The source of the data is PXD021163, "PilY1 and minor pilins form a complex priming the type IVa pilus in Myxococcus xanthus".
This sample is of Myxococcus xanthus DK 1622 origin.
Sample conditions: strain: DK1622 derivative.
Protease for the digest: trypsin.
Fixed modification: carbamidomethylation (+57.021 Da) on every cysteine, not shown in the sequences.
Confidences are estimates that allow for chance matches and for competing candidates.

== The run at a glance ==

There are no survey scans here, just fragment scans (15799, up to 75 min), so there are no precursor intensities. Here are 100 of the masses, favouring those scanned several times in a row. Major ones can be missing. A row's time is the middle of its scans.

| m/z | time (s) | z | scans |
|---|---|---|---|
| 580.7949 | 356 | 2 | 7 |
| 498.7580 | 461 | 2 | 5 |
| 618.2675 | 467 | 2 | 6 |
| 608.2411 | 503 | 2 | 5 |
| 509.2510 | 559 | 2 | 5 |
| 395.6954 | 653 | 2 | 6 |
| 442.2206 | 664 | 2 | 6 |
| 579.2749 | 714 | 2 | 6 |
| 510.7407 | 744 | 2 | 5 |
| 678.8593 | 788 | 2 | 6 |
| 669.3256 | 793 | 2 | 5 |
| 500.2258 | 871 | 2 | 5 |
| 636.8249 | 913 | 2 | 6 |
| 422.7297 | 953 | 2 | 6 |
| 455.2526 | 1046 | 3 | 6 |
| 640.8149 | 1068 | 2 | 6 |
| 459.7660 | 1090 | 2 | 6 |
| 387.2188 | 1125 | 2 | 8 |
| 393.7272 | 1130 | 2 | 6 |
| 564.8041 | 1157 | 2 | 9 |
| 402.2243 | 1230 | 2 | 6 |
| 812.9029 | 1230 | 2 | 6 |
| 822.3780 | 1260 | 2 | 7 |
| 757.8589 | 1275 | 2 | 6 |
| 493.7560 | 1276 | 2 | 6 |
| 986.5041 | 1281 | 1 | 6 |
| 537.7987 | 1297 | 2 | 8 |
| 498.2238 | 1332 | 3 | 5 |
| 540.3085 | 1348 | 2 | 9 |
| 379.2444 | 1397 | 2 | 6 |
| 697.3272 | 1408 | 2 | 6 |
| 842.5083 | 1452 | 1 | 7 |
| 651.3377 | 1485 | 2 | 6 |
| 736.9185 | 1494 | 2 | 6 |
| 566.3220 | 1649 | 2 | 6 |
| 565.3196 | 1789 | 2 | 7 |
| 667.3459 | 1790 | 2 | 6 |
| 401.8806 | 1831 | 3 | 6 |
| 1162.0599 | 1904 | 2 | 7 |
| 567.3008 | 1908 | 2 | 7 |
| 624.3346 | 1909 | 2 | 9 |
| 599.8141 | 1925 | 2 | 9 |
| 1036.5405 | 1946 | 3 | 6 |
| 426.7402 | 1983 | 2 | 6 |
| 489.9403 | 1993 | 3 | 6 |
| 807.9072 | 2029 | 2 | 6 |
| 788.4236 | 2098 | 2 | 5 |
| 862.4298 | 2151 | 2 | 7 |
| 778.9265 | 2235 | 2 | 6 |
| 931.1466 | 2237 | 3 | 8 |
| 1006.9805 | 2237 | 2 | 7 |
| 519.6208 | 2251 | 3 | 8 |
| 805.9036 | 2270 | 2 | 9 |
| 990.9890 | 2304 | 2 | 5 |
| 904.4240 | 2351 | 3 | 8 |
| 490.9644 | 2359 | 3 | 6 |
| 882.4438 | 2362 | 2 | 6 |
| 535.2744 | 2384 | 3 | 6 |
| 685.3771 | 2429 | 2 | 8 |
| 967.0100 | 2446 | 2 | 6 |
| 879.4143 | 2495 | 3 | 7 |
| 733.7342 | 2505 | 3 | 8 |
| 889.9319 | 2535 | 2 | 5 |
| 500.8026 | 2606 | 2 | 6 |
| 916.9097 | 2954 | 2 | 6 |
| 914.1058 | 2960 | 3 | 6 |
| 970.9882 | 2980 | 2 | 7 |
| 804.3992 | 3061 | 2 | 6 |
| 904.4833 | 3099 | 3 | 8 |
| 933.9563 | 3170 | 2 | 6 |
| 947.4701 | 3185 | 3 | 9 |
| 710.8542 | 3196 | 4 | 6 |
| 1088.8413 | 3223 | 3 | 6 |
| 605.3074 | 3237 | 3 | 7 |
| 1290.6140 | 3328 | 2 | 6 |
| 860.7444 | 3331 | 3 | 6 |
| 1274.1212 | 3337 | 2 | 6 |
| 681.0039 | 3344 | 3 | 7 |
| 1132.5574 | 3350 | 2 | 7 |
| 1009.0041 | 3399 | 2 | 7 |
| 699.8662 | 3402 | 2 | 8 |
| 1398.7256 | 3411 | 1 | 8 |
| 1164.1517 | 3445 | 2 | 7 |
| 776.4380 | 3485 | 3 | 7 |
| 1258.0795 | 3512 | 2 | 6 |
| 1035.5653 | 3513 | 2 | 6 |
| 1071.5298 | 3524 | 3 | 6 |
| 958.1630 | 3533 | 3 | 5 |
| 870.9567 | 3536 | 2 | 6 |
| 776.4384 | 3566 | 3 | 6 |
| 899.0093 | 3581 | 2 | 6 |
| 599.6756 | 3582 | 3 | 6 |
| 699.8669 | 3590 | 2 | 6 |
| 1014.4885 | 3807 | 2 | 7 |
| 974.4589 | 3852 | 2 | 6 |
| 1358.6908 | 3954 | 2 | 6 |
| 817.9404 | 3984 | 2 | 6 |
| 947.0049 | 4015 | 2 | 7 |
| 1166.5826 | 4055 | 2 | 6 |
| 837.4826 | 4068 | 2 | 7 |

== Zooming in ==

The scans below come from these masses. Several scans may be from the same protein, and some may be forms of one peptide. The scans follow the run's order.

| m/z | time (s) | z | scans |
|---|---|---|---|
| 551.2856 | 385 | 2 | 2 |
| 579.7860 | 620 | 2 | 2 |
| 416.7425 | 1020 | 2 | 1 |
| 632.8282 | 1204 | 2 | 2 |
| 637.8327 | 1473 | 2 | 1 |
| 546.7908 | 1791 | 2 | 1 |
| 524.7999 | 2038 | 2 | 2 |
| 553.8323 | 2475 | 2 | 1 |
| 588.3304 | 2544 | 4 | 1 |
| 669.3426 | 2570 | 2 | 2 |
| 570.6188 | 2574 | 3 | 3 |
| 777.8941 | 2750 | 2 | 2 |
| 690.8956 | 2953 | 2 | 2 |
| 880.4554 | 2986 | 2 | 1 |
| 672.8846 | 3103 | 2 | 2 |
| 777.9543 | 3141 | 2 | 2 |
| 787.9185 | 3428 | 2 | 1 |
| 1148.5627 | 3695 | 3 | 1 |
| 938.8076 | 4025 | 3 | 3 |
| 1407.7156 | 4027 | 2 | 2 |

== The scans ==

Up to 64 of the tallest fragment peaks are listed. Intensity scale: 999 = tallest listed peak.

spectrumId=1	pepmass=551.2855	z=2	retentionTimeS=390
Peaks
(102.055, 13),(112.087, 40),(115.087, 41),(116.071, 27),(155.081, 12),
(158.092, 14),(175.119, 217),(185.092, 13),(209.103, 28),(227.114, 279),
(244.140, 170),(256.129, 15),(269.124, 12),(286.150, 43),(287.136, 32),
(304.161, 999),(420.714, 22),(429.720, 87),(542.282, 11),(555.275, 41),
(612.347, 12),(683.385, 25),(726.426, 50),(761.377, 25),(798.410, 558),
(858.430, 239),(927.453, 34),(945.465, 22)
First choice: SRPGTLADER, probability 0.99
Annotated peaks:
- 175.119: y(1)
- 304.161: y(2)
- 761.377: y(7)
- 858.430: y(8)
- 429.720: y(8)++
- 244.140: b(2)
- 612.347: b(6)
- 683.385: b(7)
- 798.410: b(8)
- 927.453: b(9)
- 158.092: y(1)-NH3
- 286.150: y(2)-H2O
- 287.136: y(2)-NH3
- 420.714: y(8)-H2O++
- 227.114: b(2)-NH3
- 542.282: parent-H2O++
- 155.081: int(PG)
- 256.129: int(PGT)
- 555.275: int(PGTLAD)
- 102.055: E immonium
- 112.087: R-NH3 immonium

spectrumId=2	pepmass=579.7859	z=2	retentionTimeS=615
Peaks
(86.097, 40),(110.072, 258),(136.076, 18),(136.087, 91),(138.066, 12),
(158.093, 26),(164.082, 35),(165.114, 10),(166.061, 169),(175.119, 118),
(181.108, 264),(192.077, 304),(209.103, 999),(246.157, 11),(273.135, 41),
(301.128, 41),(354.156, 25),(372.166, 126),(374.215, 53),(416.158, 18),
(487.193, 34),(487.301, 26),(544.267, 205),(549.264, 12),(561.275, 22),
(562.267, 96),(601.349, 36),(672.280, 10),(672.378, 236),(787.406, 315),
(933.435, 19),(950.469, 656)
First choice: AHYDANIGAAR, probability 0.99
Annotated peaks:
- 175.119: y(1)
- 246.157: y(2)
- 374.215: y(4)
- 487.301: y(5)
- 672.378: y(7)
- 787.406: y(8)
- 950.469: y(9)
- 544.267: y(10)++
- 209.103: b(2)
- 372.166: b(3)
- 487.193: b(4)
- 672.280: b(6)
- 158.093: y(1)-NH3
- 933.435: y(9)-NH3
- 354.156: b(3)-H2O
- 181.108: a(2)
- 273.135: int(HY-CO)
- 301.128: int(HY)
- 416.158: int(HYD)
- 86.097: L/I immonium
- 110.072: H immonium
- 136.076: Y immonium

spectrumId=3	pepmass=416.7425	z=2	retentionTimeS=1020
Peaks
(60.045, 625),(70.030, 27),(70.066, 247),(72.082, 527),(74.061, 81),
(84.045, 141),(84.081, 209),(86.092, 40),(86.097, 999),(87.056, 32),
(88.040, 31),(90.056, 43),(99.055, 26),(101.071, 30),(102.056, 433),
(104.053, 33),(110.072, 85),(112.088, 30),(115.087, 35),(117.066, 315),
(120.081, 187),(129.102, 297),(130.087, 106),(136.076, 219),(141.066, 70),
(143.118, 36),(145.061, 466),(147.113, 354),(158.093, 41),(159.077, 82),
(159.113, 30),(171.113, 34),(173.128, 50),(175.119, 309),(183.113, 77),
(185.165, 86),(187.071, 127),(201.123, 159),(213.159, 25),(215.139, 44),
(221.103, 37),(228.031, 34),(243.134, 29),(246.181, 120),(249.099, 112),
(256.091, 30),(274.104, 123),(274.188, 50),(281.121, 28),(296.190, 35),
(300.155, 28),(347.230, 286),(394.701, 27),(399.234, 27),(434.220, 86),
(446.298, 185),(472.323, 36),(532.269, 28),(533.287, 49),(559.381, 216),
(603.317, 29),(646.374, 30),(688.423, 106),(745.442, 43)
First choice: SGELVTVK, probability 0.99
Annotated peaks:
- 147.113: y(1)
- 246.181: y(2)
- 347.230: y(3)
- 446.298: y(4)
- 559.381: y(5)
- 688.423: y(6)
- 745.442: y(7)
- 145.061: b(2)
- 274.104: b(3)
- 129.102: y(1)-H2O
- 130.087: y(1)-NH3
- 215.139: y(4)-NH3++
- 256.091: b(3)-H2O
- 60.045: a(1)
- 117.066: a(2)
- 159.077: int(GE-CO)
- 173.128: int(VT-CO)
- 183.113: int(VT-H2O)
- 185.165: int(LV-CO)
- 187.071: int(GE)
- 201.123: int(VT)
- 213.159: int(LV)
- 243.134: int(EL)
- 300.155: int(GEL)
- 72.082: V immonium
- 74.061: T immonium
- 84.045: E-H2O immonium
- 84.081: K-NH3 immonium
- 86.097: L/I immonium
- 102.056: E immonium

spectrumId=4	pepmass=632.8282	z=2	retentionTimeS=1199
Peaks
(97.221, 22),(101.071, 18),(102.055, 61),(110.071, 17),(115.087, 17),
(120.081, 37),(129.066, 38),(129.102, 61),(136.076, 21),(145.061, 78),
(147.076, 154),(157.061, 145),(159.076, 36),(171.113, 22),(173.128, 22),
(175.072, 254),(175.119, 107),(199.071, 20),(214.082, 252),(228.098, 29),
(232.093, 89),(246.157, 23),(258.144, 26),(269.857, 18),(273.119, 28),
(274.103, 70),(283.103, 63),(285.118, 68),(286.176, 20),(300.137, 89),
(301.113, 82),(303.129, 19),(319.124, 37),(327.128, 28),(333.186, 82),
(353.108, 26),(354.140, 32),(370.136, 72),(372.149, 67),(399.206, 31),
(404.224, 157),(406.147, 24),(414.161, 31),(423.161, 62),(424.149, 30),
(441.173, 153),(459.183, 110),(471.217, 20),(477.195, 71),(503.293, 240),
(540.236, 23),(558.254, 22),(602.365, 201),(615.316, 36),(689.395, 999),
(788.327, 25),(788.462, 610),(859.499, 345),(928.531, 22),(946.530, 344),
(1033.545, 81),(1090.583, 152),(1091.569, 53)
First choice: SSGSSAVSVVASAR, probability 0.99
Annotated peaks:
- 175.119: y(1)
- 246.157: y(2)
- 333.186: y(3)
- 404.224: y(4)
- 503.293: y(5)
- 602.365: y(6)
- 689.395: y(7)
- 788.462: y(8)
- 859.499: y(9)
- 946.530: y(10)
- 1090.583: y(12)
- 175.072: b(2)
- 232.093: b(3)
- 319.124: b(4)
- 477.195: b(6)
- 157.061: b(2)-H2O
- 214.082: b(3)-H2O
- 301.113: b(4)-H2O
- 459.183: b(6)-H2O
- 558.254: b(7)-H2O
- 147.076: a(2)
- 145.061: int(SG)
- 159.076: int(SA)
- 171.113: int(AV)
- 258.144: int(SAV)
- 286.176: int(VSV)
- 303.129: int(GSSA)

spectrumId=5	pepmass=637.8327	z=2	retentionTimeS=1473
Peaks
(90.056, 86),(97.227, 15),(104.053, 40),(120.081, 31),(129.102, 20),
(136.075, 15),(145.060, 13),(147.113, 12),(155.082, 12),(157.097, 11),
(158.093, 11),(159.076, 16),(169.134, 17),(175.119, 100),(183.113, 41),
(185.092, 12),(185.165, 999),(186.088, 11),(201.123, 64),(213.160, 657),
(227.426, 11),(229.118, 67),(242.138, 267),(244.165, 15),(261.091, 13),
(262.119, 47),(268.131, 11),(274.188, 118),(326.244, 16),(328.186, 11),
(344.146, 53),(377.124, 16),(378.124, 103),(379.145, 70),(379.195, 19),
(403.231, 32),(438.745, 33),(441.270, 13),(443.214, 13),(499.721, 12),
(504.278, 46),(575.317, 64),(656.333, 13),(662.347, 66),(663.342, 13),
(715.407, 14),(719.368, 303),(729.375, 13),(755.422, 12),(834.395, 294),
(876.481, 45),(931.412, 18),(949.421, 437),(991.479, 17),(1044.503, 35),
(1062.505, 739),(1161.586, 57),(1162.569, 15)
First choice: IVLDDGSATEVR, probability 0.99
Annotated peaks:
- 175.119: y(1)
- 274.188: y(2)
- 403.231: y(3)
- 504.278: y(4)
- 575.317: y(5)
- 662.347: y(6)
- 719.368: y(7)
- 834.395: y(8)
- 949.421: y(9)
- 1062.505: y(10)
- 213.160: b(2)
- 326.244: b(3)
- 441.270: b(4)
- 158.093: y(1)-NH3
- 931.412: y(9)-H2O
- 1044.503: y(10)-H2O
- 185.165: a(2)
- 145.060: int(GS)
- 159.076: int(SA)
- 201.123: int(LD-CO)
- 229.118: int(LD)
- 328.186: int(VLD)
- 344.146: int(LDD)
- 443.214: int(VLDD)

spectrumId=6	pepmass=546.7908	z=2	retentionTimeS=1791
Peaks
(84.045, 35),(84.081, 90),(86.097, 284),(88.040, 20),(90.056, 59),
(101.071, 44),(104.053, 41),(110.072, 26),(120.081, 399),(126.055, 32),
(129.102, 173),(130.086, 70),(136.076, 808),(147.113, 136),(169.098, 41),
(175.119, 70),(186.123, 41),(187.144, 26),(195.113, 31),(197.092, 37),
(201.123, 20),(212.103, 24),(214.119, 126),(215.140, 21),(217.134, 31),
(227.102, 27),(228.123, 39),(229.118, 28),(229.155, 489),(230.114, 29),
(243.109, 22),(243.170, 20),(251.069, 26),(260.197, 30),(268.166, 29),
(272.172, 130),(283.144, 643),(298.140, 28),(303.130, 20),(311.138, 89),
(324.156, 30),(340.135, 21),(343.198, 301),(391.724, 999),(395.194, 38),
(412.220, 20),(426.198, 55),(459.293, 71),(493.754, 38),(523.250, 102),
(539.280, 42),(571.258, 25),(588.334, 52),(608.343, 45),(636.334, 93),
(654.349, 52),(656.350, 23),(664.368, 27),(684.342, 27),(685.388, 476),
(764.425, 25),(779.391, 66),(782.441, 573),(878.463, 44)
First choice: YFPPEAQLK, probability 0.99
Annotated peaks:
- 147.113: y(1)
- 260.197: y(2)
- 459.293: y(4)
- 588.334: y(5)
- 685.388: y(6)
- 343.198: y(6)++
- 782.441: y(7)
- 391.724: y(7)++
- 311.138: b(2)
- 129.102: y(1)-H2O
- 130.086: y(1)-NH3
- 243.170: y(2)-NH3
- 764.425: y(7)-H2O
- 283.144: a(2)
- 195.113: int(PP)
- 227.102: int(PE)
- 298.140: int(PEA)
- 324.156: int(PPE)
- 395.194: int(PPEA)
- 426.198: int(PEAQ)
- 523.250: int(PPEAQ)
- 539.280: int(PEAQL)
- 636.334: int(PPEAQL)
- 84.045: E-H2O immonium
- 84.081: K-NH3 immonium
- 86.097: L/I immonium
- 101.071: Q immonium
- 120.081: F immonium
- 136.076: Y immonium

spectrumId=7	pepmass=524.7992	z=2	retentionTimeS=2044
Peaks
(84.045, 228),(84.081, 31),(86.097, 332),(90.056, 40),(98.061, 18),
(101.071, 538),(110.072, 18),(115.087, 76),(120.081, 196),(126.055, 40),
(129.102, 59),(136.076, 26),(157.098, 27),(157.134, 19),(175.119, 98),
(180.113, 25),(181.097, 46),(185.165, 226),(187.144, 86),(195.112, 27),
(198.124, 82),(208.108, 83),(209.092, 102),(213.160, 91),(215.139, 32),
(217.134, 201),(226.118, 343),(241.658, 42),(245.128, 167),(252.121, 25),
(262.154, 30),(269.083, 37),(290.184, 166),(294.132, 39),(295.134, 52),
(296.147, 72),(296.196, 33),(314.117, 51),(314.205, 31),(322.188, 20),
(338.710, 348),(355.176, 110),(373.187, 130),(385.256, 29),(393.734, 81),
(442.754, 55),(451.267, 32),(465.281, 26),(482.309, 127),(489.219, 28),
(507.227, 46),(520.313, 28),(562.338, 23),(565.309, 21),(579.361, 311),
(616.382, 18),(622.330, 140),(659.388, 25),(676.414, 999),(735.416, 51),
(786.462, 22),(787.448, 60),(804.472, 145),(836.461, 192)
First choice: FPQPPPPLR, probability 0.99
Annotated peaks:
- 175.119: y(1)
- 385.256: y(3)
- 482.309: y(4)
- 241.658: y(4)++
- 579.361: y(5)
- 290.184: y(5)++
- 676.414: y(6)
- 338.710: y(6)++
- 804.472: y(7)
- 451.267: y(8)++
- 245.128: b(2)
- 373.187: b(3)
- 465.281: y(4)-NH3
- 562.338: y(5)-NH3
- 659.388: y(6)-NH3
- 787.448: y(7)-NH3
- 442.754: y(8)-NH3++
- 355.176: b(3)-H2O
- 217.134: a(2)
- 195.112: int(PP)
- 198.124: int(PQ-CO)
- 226.118: int(PQ)
- 84.045: Q-NH3 immonium
- 86.097: L/I immonium
- 101.071: Q immonium
- 120.081: F immonium
Likely also present: LVTLGVQYR [z=2] - b(2) 213.160, b(3) 314.205, y(4) 565.309, y(5) 622.330, y(6) 735.416, y(7) 836.461

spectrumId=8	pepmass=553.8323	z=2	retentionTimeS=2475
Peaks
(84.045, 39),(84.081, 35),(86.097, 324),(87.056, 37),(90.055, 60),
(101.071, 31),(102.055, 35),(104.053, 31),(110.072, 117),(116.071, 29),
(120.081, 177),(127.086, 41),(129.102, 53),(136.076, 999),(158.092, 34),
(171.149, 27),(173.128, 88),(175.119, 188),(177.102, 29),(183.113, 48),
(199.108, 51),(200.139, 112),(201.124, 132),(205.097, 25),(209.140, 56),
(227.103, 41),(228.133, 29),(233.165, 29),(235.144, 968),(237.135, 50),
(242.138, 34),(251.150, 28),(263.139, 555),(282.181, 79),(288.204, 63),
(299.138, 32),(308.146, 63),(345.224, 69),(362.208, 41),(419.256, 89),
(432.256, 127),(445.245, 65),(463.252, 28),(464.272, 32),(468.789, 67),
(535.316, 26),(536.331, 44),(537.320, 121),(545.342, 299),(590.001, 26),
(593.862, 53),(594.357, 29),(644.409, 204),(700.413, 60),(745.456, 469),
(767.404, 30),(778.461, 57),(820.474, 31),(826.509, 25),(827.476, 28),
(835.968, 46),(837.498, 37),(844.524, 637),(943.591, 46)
First choice: YVVTVISGIR, probability 0.99
Annotated peaks:
- 175.119: y(1)
- 288.204: y(2)
- 345.224: y(3)
- 432.256: y(4)
- 545.342: y(5)
- 644.409: y(6)
- 745.456: y(7)
- 844.524: y(8)
- 943.591: y(9)
- 263.139: b(2)
- 362.208: b(3)
- 463.252: b(4)
- 158.092: y(1)-NH3
- 826.509: y(8)-H2O
- 445.245: b(4)-H2O
- 235.144: a(2)
- 173.128: int(VT-CO)
- 183.113: int(VT-H2O)
- 201.124: int(VT)
- 86.097: L/I immonium
- 136.076: Y immonium

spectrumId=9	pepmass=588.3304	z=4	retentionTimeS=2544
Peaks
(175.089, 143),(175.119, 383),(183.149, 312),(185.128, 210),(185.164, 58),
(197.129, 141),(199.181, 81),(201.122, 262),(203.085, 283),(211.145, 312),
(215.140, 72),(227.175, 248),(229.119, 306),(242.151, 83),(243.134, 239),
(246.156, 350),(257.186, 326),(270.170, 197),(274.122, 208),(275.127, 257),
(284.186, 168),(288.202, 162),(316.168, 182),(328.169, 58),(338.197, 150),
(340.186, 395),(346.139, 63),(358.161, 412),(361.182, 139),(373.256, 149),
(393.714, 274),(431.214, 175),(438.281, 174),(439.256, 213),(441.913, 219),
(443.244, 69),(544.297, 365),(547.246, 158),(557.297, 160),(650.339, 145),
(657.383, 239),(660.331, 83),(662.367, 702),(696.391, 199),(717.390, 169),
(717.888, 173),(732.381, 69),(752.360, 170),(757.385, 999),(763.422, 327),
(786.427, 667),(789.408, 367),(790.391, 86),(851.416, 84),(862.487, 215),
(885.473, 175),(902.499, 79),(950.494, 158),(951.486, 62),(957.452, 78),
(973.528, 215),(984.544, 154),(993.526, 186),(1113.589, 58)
First choice: HHGVLLELQPLEVKPDGDVVR, probability 0.90
Annotated peaks:
- 175.119: y(1)
- 373.256: y(3)
- 660.331: y(6)
- 757.385: y(7)
- 885.473: y(8)
- 443.244: y(8)++
- 984.544: y(9)
- 1113.589: y(10)
- 557.297: y(10)++
- 662.367: y(12)++
- 441.913: y(12)+++
- 275.127: b(2)
- 431.214: b(4)
- 544.297: b(5)
- 657.383: b(6)
- 786.427: b(7)
- 393.714: b(7)++
- 717.390: y(13)-H2O++
- 717.888: y(13)-NH3++
- 340.186: int(PLE)
- 439.256: int(PLEV)

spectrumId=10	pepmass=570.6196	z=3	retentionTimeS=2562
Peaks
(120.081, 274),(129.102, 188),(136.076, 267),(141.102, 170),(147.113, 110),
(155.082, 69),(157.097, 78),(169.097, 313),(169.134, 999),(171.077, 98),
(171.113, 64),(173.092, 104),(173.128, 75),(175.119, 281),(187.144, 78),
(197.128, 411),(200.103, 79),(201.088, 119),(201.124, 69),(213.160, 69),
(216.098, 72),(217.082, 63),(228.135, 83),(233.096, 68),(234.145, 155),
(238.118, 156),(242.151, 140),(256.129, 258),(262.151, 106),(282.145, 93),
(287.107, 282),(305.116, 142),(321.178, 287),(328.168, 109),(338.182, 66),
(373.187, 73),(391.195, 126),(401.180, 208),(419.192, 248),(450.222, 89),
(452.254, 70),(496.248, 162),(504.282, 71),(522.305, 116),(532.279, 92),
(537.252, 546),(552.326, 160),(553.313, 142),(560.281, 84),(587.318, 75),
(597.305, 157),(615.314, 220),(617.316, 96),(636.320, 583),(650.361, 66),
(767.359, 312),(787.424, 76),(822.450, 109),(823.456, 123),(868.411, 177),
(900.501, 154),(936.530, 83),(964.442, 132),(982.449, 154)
First choice: PVPASYINTMVSESSK, probability 0.90
Annotated peaks:
- 147.113: y(1)
- 234.145: y(2)
- 321.178: y(3)
- 450.222: y(4)
- 537.252: y(5)
- 636.320: y(6)
- 767.359: y(7)
- 868.411: y(8)
- 982.449: y(9)
- 197.128: b(2)
- 452.254: b(5)
- 615.314: b(6)
- 129.102: y(1)-H2O
- 964.442: y(9)-H2O
- 597.305: b(6)-H2O
- 169.134: a(2)
- 587.318: a(6)
- 141.102: int(PA-CO)
- 169.097: int(PA)
- 216.098: int(NT)
- 217.082: int(SE)
- 228.135: int(IN)
- 233.096: int(TM)
- 238.118: int(PAS-H2O)
- 256.129: int(PAS)
- 391.195: int(YIN)
- 419.192: int(PASY)
- 532.279: int(PASYI)
- 136.076: Y immonium

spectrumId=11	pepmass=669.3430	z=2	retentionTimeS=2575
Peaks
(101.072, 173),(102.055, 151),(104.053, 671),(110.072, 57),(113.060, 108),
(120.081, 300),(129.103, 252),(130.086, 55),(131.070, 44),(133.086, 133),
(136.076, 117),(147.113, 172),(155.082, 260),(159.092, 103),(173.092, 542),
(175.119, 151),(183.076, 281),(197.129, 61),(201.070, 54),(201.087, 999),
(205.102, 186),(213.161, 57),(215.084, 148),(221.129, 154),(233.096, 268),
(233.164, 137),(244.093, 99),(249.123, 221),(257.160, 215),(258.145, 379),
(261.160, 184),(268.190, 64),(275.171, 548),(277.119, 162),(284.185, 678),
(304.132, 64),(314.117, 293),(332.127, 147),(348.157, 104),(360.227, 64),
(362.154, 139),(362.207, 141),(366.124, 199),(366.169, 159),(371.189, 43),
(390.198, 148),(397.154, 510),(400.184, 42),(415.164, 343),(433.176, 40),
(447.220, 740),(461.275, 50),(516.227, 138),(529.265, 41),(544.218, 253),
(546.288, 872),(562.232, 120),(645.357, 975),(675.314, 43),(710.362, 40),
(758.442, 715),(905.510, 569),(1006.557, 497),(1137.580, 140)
First choice: EAMTFIVVGDQK, probability 0.99
Annotated peaks:
- 147.113: y(1)
- 275.171: y(2)
- 390.198: y(3)
- 447.220: y(4)
- 546.288: y(5)
- 645.357: y(6)
- 758.442: y(7)
- 905.510: y(8)
- 1006.557: y(9)
- 201.087: b(2)
- 332.127: b(3)
- 433.176: b(4)
- 129.103: y(1)-H2O
- 130.086: y(1)-NH3
- 257.160: y(2)-H2O
- 258.145: y(2)-NH3
- 529.265: y(5)-NH3
- 183.076: b(2)-H2O
- 314.117: b(3)-H2O
- 415.164: b(4)-H2O
- 562.232: b(5)-H2O
- 675.314: b(6)-H2O
- 102.055: a(1)
- 173.092: a(2)
- 304.132: a(3)
- 205.102: int(MT-CO)
- 213.161: int(IV)
- 215.084: int(MT-H2O)
- 221.129: int(TF-CO)
- 233.096: int(MT)
- 233.164: int(FI-CO)
- 244.093: int(DQ)
- 249.123: int(TF)
- 261.160: int(FI)
- 360.227: int(FIV)
- 362.207: int(TFI)
- 400.184: int(VGDQ)
- 461.275: int(TFIV)
- 101.072: Q immonium
- 104.053: M immonium
- 120.081: F immonium

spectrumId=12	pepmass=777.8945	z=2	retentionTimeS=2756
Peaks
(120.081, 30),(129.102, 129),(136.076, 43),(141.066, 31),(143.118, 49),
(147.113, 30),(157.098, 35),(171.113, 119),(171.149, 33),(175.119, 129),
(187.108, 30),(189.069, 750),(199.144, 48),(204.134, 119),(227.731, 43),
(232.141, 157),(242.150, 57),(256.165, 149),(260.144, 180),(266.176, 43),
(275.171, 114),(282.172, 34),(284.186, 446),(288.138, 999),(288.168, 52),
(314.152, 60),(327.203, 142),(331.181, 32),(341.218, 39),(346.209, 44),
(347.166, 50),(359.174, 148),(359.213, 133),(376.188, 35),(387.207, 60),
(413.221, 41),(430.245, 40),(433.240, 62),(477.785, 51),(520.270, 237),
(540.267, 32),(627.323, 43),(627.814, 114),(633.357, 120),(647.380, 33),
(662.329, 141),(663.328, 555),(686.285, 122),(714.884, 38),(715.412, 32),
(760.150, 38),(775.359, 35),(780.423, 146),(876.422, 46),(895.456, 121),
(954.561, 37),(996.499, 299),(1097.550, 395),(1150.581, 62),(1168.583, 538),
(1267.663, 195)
First choice: MGVVATTDFLSSAAGK, probability 0.99
Annotated peaks:
- 147.113: y(1)
- 204.134: y(2)
- 275.171: y(3)
- 346.209: y(4)
- 433.240: y(5)
- 520.270: y(6)
- 633.357: y(7)
- 780.423: y(8)
- 895.456: y(9)
- 996.499: y(10)
- 1097.550: y(11)
- 1168.583: y(12)
- 1267.663: y(13)
- 189.069: b(2)
- 288.138: b(3)
- 387.207: b(4)
- 775.359: b(8)
- 129.102: y(1)-H2O
- 187.108: y(2)-NH3
- 540.267: y(11)-H2O++
- 1150.581: y(12)-H2O
- 260.144: a(3)
- 359.213: a(4)
- 143.118: int(VA-CO)
- 157.098: int(GV)
- 171.113: int(VA)
- 171.149: int(VV-CO)
- 199.144: int(VV)
- 256.165: int(GVV)
- 327.203: int(GVVA)
- 376.188: int(DFL)
- 120.081: F immonium

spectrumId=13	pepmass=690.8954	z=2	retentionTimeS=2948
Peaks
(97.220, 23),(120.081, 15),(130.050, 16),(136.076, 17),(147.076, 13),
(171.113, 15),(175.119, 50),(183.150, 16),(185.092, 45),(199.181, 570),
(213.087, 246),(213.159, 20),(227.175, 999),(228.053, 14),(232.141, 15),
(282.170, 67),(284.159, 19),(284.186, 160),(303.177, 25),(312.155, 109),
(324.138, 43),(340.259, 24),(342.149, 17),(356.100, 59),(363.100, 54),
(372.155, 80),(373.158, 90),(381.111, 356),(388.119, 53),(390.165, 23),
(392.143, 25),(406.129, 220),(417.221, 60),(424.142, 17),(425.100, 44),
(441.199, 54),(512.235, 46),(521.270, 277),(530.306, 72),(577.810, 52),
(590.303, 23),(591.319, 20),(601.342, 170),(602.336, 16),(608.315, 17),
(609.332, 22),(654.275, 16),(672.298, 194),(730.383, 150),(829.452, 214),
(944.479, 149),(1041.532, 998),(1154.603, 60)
First choice: ILIPDVEAINAGR, probability 0.99
Annotated peaks:
- 175.119: y(1)
- 232.141: y(2)
- 303.177: y(3)
- 417.221: y(4)
- 530.306: y(5)
- 601.342: y(6)
- 730.383: y(7)
- 829.452: y(8)
- 944.479: y(9)
- 1041.532: y(10)
- 521.270: y(10)++
- 577.810: y(11)++
- 227.175: b(2)
- 340.259: b(3)
- 199.181: a(2)
- 185.092: int(PD-CO)
- 213.087: int(PD)
- 312.155: int(PDV)
- 441.199: int(PDVE)
- 512.235: int(PDVEA)

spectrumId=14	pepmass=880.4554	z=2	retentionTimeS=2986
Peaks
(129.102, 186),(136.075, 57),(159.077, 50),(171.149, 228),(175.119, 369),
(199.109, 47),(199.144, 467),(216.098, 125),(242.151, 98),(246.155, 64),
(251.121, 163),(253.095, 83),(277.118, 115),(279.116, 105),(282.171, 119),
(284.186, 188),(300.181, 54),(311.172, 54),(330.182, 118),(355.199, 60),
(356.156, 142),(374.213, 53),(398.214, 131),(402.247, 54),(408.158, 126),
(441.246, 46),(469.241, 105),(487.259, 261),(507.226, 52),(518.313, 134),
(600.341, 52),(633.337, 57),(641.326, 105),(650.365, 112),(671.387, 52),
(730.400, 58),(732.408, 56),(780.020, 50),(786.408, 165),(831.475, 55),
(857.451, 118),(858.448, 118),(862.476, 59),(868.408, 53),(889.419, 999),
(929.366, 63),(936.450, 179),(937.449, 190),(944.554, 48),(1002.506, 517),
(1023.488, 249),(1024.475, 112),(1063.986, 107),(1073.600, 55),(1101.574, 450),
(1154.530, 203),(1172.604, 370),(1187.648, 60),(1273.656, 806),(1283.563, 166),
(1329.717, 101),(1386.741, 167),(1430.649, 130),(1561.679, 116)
First choice: ASAGSITAVIPYYGYAR, probability 0.99
Annotated peaks:
- 175.119: y(1)
- 246.155: y(2)
- 889.419: y(7)
- 1002.506: y(8)
- 1101.574: y(9)
- 1172.604: y(10)
- 1273.656: y(11)
- 1386.741: y(12)
- 159.077: b(2)
- 356.156: b(5)-H2O
- 469.241: b(6)-H2O
- 641.326: b(8)-H2O
- 216.098: int(SAG)
- 136.075: Y immonium

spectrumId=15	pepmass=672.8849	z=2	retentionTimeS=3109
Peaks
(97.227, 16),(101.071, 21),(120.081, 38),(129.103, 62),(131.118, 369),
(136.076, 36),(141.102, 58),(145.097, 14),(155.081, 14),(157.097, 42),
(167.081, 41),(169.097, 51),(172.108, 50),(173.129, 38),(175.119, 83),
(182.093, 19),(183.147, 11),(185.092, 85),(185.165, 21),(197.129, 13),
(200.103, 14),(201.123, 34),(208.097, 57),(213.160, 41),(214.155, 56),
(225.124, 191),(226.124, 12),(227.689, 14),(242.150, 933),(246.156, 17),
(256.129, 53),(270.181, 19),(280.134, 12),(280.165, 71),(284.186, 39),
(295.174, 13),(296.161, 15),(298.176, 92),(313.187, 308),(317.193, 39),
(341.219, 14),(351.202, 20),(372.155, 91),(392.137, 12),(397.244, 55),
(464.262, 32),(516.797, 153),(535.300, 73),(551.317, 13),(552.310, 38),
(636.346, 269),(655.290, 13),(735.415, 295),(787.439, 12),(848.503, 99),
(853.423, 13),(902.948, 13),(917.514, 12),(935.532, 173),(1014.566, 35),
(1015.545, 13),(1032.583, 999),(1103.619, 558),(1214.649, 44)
First choice: LQAPSIVTAFAAR, probability 0.99
Annotated peaks:
- 175.119: y(1)
- 246.156: y(2)
- 317.193: y(3)
- 464.262: y(4)
- 535.300: y(5)
- 636.346: y(6)
- 735.415: y(7)
- 848.503: y(8)
- 935.532: y(9)
- 1032.583: y(10)
- 516.797: y(10)++
- 1103.619: y(11)
- 552.310: y(11)++
- 242.150: b(2)
- 313.187: b(3)
- 917.514: y(9)-H2O
- 1014.566: y(10)-H2O
- 1214.649: y(12)-NH3
- 225.124: b(2)-NH3
- 295.174: b(3)-H2O
- 296.161: b(3)-NH3
- 214.155: a(2)
- 141.102: int(AP-CO)
- 157.097: int(PS-CO)
- 167.081: int(PS-H2O)
- 169.097: int(AP)
- 172.108: int(QA-CO)
- 173.129: int(SI-CO)
- 185.092: int(PS)
- 185.165: int(IV-CO)
- 200.103: int(QA)
- 201.123: int(SI)
- 213.160: int(IV)
- 256.129: int(APS)
- 280.165: int(PSI-H2O)
- 298.176: int(PSI)
- 397.244: int(PSIV)
- 101.071: Q immonium
- 120.081: F immonium

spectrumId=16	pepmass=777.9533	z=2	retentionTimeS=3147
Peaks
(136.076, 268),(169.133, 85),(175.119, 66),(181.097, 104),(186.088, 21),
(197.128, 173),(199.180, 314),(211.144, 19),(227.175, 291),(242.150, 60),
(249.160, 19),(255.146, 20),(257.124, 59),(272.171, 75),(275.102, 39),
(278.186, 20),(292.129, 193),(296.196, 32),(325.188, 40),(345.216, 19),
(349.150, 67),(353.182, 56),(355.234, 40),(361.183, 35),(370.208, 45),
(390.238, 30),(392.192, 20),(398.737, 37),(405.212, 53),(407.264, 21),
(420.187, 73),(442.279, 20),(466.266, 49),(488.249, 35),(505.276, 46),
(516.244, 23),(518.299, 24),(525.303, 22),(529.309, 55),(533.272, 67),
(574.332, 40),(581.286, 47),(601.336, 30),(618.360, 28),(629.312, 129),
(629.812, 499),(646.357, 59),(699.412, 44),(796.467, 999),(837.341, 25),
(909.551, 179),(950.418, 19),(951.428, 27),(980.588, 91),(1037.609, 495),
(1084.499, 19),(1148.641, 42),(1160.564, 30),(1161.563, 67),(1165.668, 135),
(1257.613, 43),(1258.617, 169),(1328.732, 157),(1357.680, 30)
First choice: IIYQGALPGLSGLPR, probability 0.99
Annotated peaks:
- 175.119: y(1)
- 272.171: y(2)
- 442.279: y(4)
- 529.309: y(5)
- 699.412: y(7)
- 796.467: y(8)
- 398.737: y(8)++
- 909.551: y(9)
- 980.588: y(10)
- 1037.609: y(11)
- 1165.668: y(12)
- 1328.732: y(13)
- 227.175: b(2)
- 390.238: b(3)
- 518.299: b(4)
- 646.357: b(6)
- 255.146: y(2)-NH3
- 1148.641: y(12)-NH3
- 574.332: y(12)-H2O++
- 199.180: a(2)
- 618.360: a(6)
- 186.088: int(QG)
- 211.144: int(LP)
- 242.150: int(GAL)
- 257.124: int(QGA)
- 292.129: int(YQ)
- 349.150: int(YQG)
- 370.208: int(QGAL)
- 405.212: int(IYQ)
- 420.187: int(YQGA)
- 525.303: int(PGLSGL)
- 136.076: Y immonium
Likely also present: VPVPPLLMETDADR [z=2] - b(2) 197.128, b(3) 296.196, y(3) 361.183, y(7) 837.341, y(8) 950.418, y(10) 1160.564, y(11) 1257.613

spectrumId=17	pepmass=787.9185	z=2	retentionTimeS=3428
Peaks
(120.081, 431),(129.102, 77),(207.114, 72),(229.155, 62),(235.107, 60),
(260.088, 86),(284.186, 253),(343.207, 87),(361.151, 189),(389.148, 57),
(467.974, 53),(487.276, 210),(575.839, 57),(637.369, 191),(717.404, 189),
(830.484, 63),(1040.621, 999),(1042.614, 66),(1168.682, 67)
First choice: GDSFQPLIFQVAPR, probability 0.90
Annotated peaks:
- 343.207: y(3)
- 717.404: y(6)
- 830.484: y(7)
- 1040.621: y(9)
- 1168.682: y(10)
- 260.088: b(3)
- 389.148: b(4)-H2O
- 207.114: int(SF-CO)
- 235.107: int(SF)
- 120.081: F immonium

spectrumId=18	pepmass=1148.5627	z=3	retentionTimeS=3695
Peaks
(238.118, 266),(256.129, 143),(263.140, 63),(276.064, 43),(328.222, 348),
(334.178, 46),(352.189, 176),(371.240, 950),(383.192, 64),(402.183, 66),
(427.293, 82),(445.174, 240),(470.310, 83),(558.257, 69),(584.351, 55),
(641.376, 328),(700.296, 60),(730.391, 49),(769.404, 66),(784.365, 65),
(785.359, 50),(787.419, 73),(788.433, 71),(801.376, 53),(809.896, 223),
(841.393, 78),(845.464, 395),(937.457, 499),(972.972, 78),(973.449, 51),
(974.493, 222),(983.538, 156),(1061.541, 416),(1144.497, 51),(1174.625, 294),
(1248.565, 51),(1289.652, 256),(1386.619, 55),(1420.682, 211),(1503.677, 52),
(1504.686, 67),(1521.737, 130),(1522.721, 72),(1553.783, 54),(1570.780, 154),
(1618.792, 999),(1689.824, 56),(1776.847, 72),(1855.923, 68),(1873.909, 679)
First choice: TLLVTDSGPVADCLQPSAPTMDLSEGFGNVPVR, probability 0.99
Annotated peaks:
- 371.240: y(3)
- 470.310: y(4)
- 584.351: y(5)
- 641.376: y(6)
- 788.433: y(7)
- 845.464: y(8)
- 974.493: y(9)
- 1061.541: y(10)
- 1174.625: y(11)
- 1289.652: y(12)
- 1420.682: y(13)
- 1521.737: y(14)
- 1618.792: y(15)
- 809.896: y(15)++
- 1689.824: y(16)
- 1776.847: y(17)
- 1873.909: y(18)
- 937.457: y(18)++
- 328.222: b(3)
- 427.293: b(4)
- 730.391: b(7)
- 787.419: b(8)
- 983.538: b(10)
- 1570.780: b(15)
- 1504.686: y(14)-NH3
- 801.376: y(15)-NH3++
- 1855.923: y(18)-H2O
- 769.404: b(8)-H2O
- 238.118: int(PSA-H2O)
- 256.129: int(PSA)
- 276.064: int(DC)
- 383.192: int(PVAD)
- 402.183: int(CLQ)
- 445.174: int(PTMD)
- 558.257: int(PTMDL)

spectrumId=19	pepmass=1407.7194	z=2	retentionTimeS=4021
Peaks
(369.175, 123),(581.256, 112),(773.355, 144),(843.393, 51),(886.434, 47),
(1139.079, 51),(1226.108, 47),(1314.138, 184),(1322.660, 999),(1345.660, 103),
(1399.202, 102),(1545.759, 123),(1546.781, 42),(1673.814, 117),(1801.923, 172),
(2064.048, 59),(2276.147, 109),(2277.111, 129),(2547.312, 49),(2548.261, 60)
First choice: GLPPSSPDYVKQTVMNTLLGGYFSSR, probability 0.90
Annotated peaks:
- 773.355: y(7)
- 886.434: y(8)
- 1345.660: y(12)
- 1545.759: y(14)
- 1673.814: y(15)
- 1801.923: y(16)
- 2064.048: y(18)
- 2276.147: y(20)
- 1322.660: y(24)++
- 1314.138: y(24)-NH3++
- 1399.202: parent-NH3++
- 369.175: int(PPSS)
- 581.256: int(PPSSPD)

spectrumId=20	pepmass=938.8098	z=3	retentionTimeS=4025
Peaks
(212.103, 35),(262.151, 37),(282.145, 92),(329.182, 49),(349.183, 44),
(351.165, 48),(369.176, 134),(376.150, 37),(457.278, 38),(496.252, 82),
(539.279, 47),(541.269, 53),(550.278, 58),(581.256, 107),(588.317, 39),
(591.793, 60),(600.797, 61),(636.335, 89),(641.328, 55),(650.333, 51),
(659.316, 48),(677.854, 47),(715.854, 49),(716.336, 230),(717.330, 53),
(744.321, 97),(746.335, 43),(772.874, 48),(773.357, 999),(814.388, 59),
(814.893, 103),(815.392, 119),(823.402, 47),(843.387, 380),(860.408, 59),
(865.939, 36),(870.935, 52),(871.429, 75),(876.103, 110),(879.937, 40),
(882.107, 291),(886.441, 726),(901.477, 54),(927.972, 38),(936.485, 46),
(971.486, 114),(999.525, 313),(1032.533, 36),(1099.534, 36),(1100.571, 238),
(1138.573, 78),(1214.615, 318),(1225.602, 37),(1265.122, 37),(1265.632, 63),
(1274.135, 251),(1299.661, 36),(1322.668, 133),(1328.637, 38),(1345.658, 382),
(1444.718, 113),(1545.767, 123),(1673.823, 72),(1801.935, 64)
Same neutral mass as scan 19, in a different charge state and at about the same time. Shared peaks include that scan's y(7), y(8), y(12), y(14), y(15), y(16) and y(24)++.
First choice: GLPPSSPDYVKQTVMNTLLGGYFSSR, probability 0.99
Annotated peaks:
- 262.151: y(2)
- 349.183: y(3)
- 496.252: y(4)
- 659.316: y(5)
- 716.336: y(6)
- 773.357: y(7)
- 886.441: y(8)
- 999.525: y(9)
- 1100.571: y(10)
- 1214.615: y(11)
- 1345.658: y(12)
- 1444.718: y(13)
- 1545.767: y(14)
- 1673.823: y(15)
- 1801.935: y(16)
- 1032.533: y(18)++
- 1138.573: y(20)++
- 1225.602: y(22)++
- 1274.135: y(23)++
- 1322.668: y(24)++
- 882.107: y(24)+++
- 539.279: b(6)
- 636.335: b(7)
- 1328.637: y(12)-NH3
- 1265.122: y(23)-H2O++
- 282.145: int(PPS)
- 329.182: int(QTV)
- 369.176: int(PPSS)
- 376.150: int(PDY)
- 457.278: int(VKQT)
- 581.256: int(PPSSPD)
- 1265.632: y(23)-H2O++ M+1

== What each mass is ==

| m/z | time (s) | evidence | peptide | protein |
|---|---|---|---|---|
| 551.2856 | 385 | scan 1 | SRPGTLADER | Peptidase, M16 (Pitrilysin) family (Q1DBU7) |
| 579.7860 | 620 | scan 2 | AHYDANIGAAR | Peptidase, M16 (Pitrilysin) family (Q1DBU7) |
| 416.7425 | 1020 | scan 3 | SGELVTVK | rplI |
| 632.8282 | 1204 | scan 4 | SSGSSAVSVVASAR | Lipoprotein (Q1D7R7) |
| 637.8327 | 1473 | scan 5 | IVLDDGSATEVR | Lipoprotein (Q1D7R7) |
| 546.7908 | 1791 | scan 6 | YFPPEAQLK | Peptidase, M16 (Pitrilysin) family (Q1DBU7) |
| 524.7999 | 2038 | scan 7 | FPQPPPPLR | Lipoprotein (Q1D7R7) |
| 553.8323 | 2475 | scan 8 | YVVTVISGIR | Lipoprotein (Q1D7R7) |
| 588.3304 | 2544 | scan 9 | HHGVLLELQPLEVKPDGDVVR | Uncharacterized protein (Q1D9C8) |
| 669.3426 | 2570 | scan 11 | EAMTFIVVGDQK | Peptidase, M16 (Pitrilysin) family (Q1DBU7) |
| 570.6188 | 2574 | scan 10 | PVPASYINTMVSESSK | Hydrolase, alpha/beta fold family (Q1DFU0) |
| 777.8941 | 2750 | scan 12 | MGVVATTDFLSSAAGK | TIGR02265 family protein (Q1CVW3) |
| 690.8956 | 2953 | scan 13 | ILIPDVEAINAGR | Lipoprotein (Q1D7R7) |
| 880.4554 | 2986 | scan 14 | ASAGSITAVIPYYGYAR | prs |
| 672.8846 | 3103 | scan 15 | LQAPSIVTAFAAR | Lipoprotein (Q1D7R7) |
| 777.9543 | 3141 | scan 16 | IIYQGALPGLSGLPR | Lipoprotein (Q1D7R7) |
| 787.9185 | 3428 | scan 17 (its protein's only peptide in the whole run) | GDSFQPLIFQVAPR | Tetratricopeptide repeat protein (Q1D336) (rests on one peptide) |
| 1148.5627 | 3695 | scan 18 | TLLVTDSGPVADCLQPSAPTMDLSEGFGNVPVR | Lipoprotein (Q1D7R7) |
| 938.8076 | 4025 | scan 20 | GLPPSSPDYVKQTVMNTLLGGYFSSR | Peptidase, M16 (Pitrilysin) family (Q1DBU7) |
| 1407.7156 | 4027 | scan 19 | GLPPSSPDYVKQTVMNTLLGGYFSSR | Peptidase, M16 (Pitrilysin) family (Q1DBU7) |

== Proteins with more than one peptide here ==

- Scans 1, 2, 6, 11, 19 and 20: 5 peptides of Peptidase, M16 (Pitrilysin) family (MXAN_1624, Q1DBU7). These scans cover residues 183-192, 206-214, 223-233, 296-321 and 448-459 of its 473 residues.
- Scans 4, 5, 7, 8, 13, 15, 16 and 18: 8 peptides of Lipoprotein (MXAN_3103, Q1D7R7). These scans cover residues 115-128, 137-149, 241-273, 281-293, 358-369, 448-462, 595-603 and 619-628 of its 694 residues.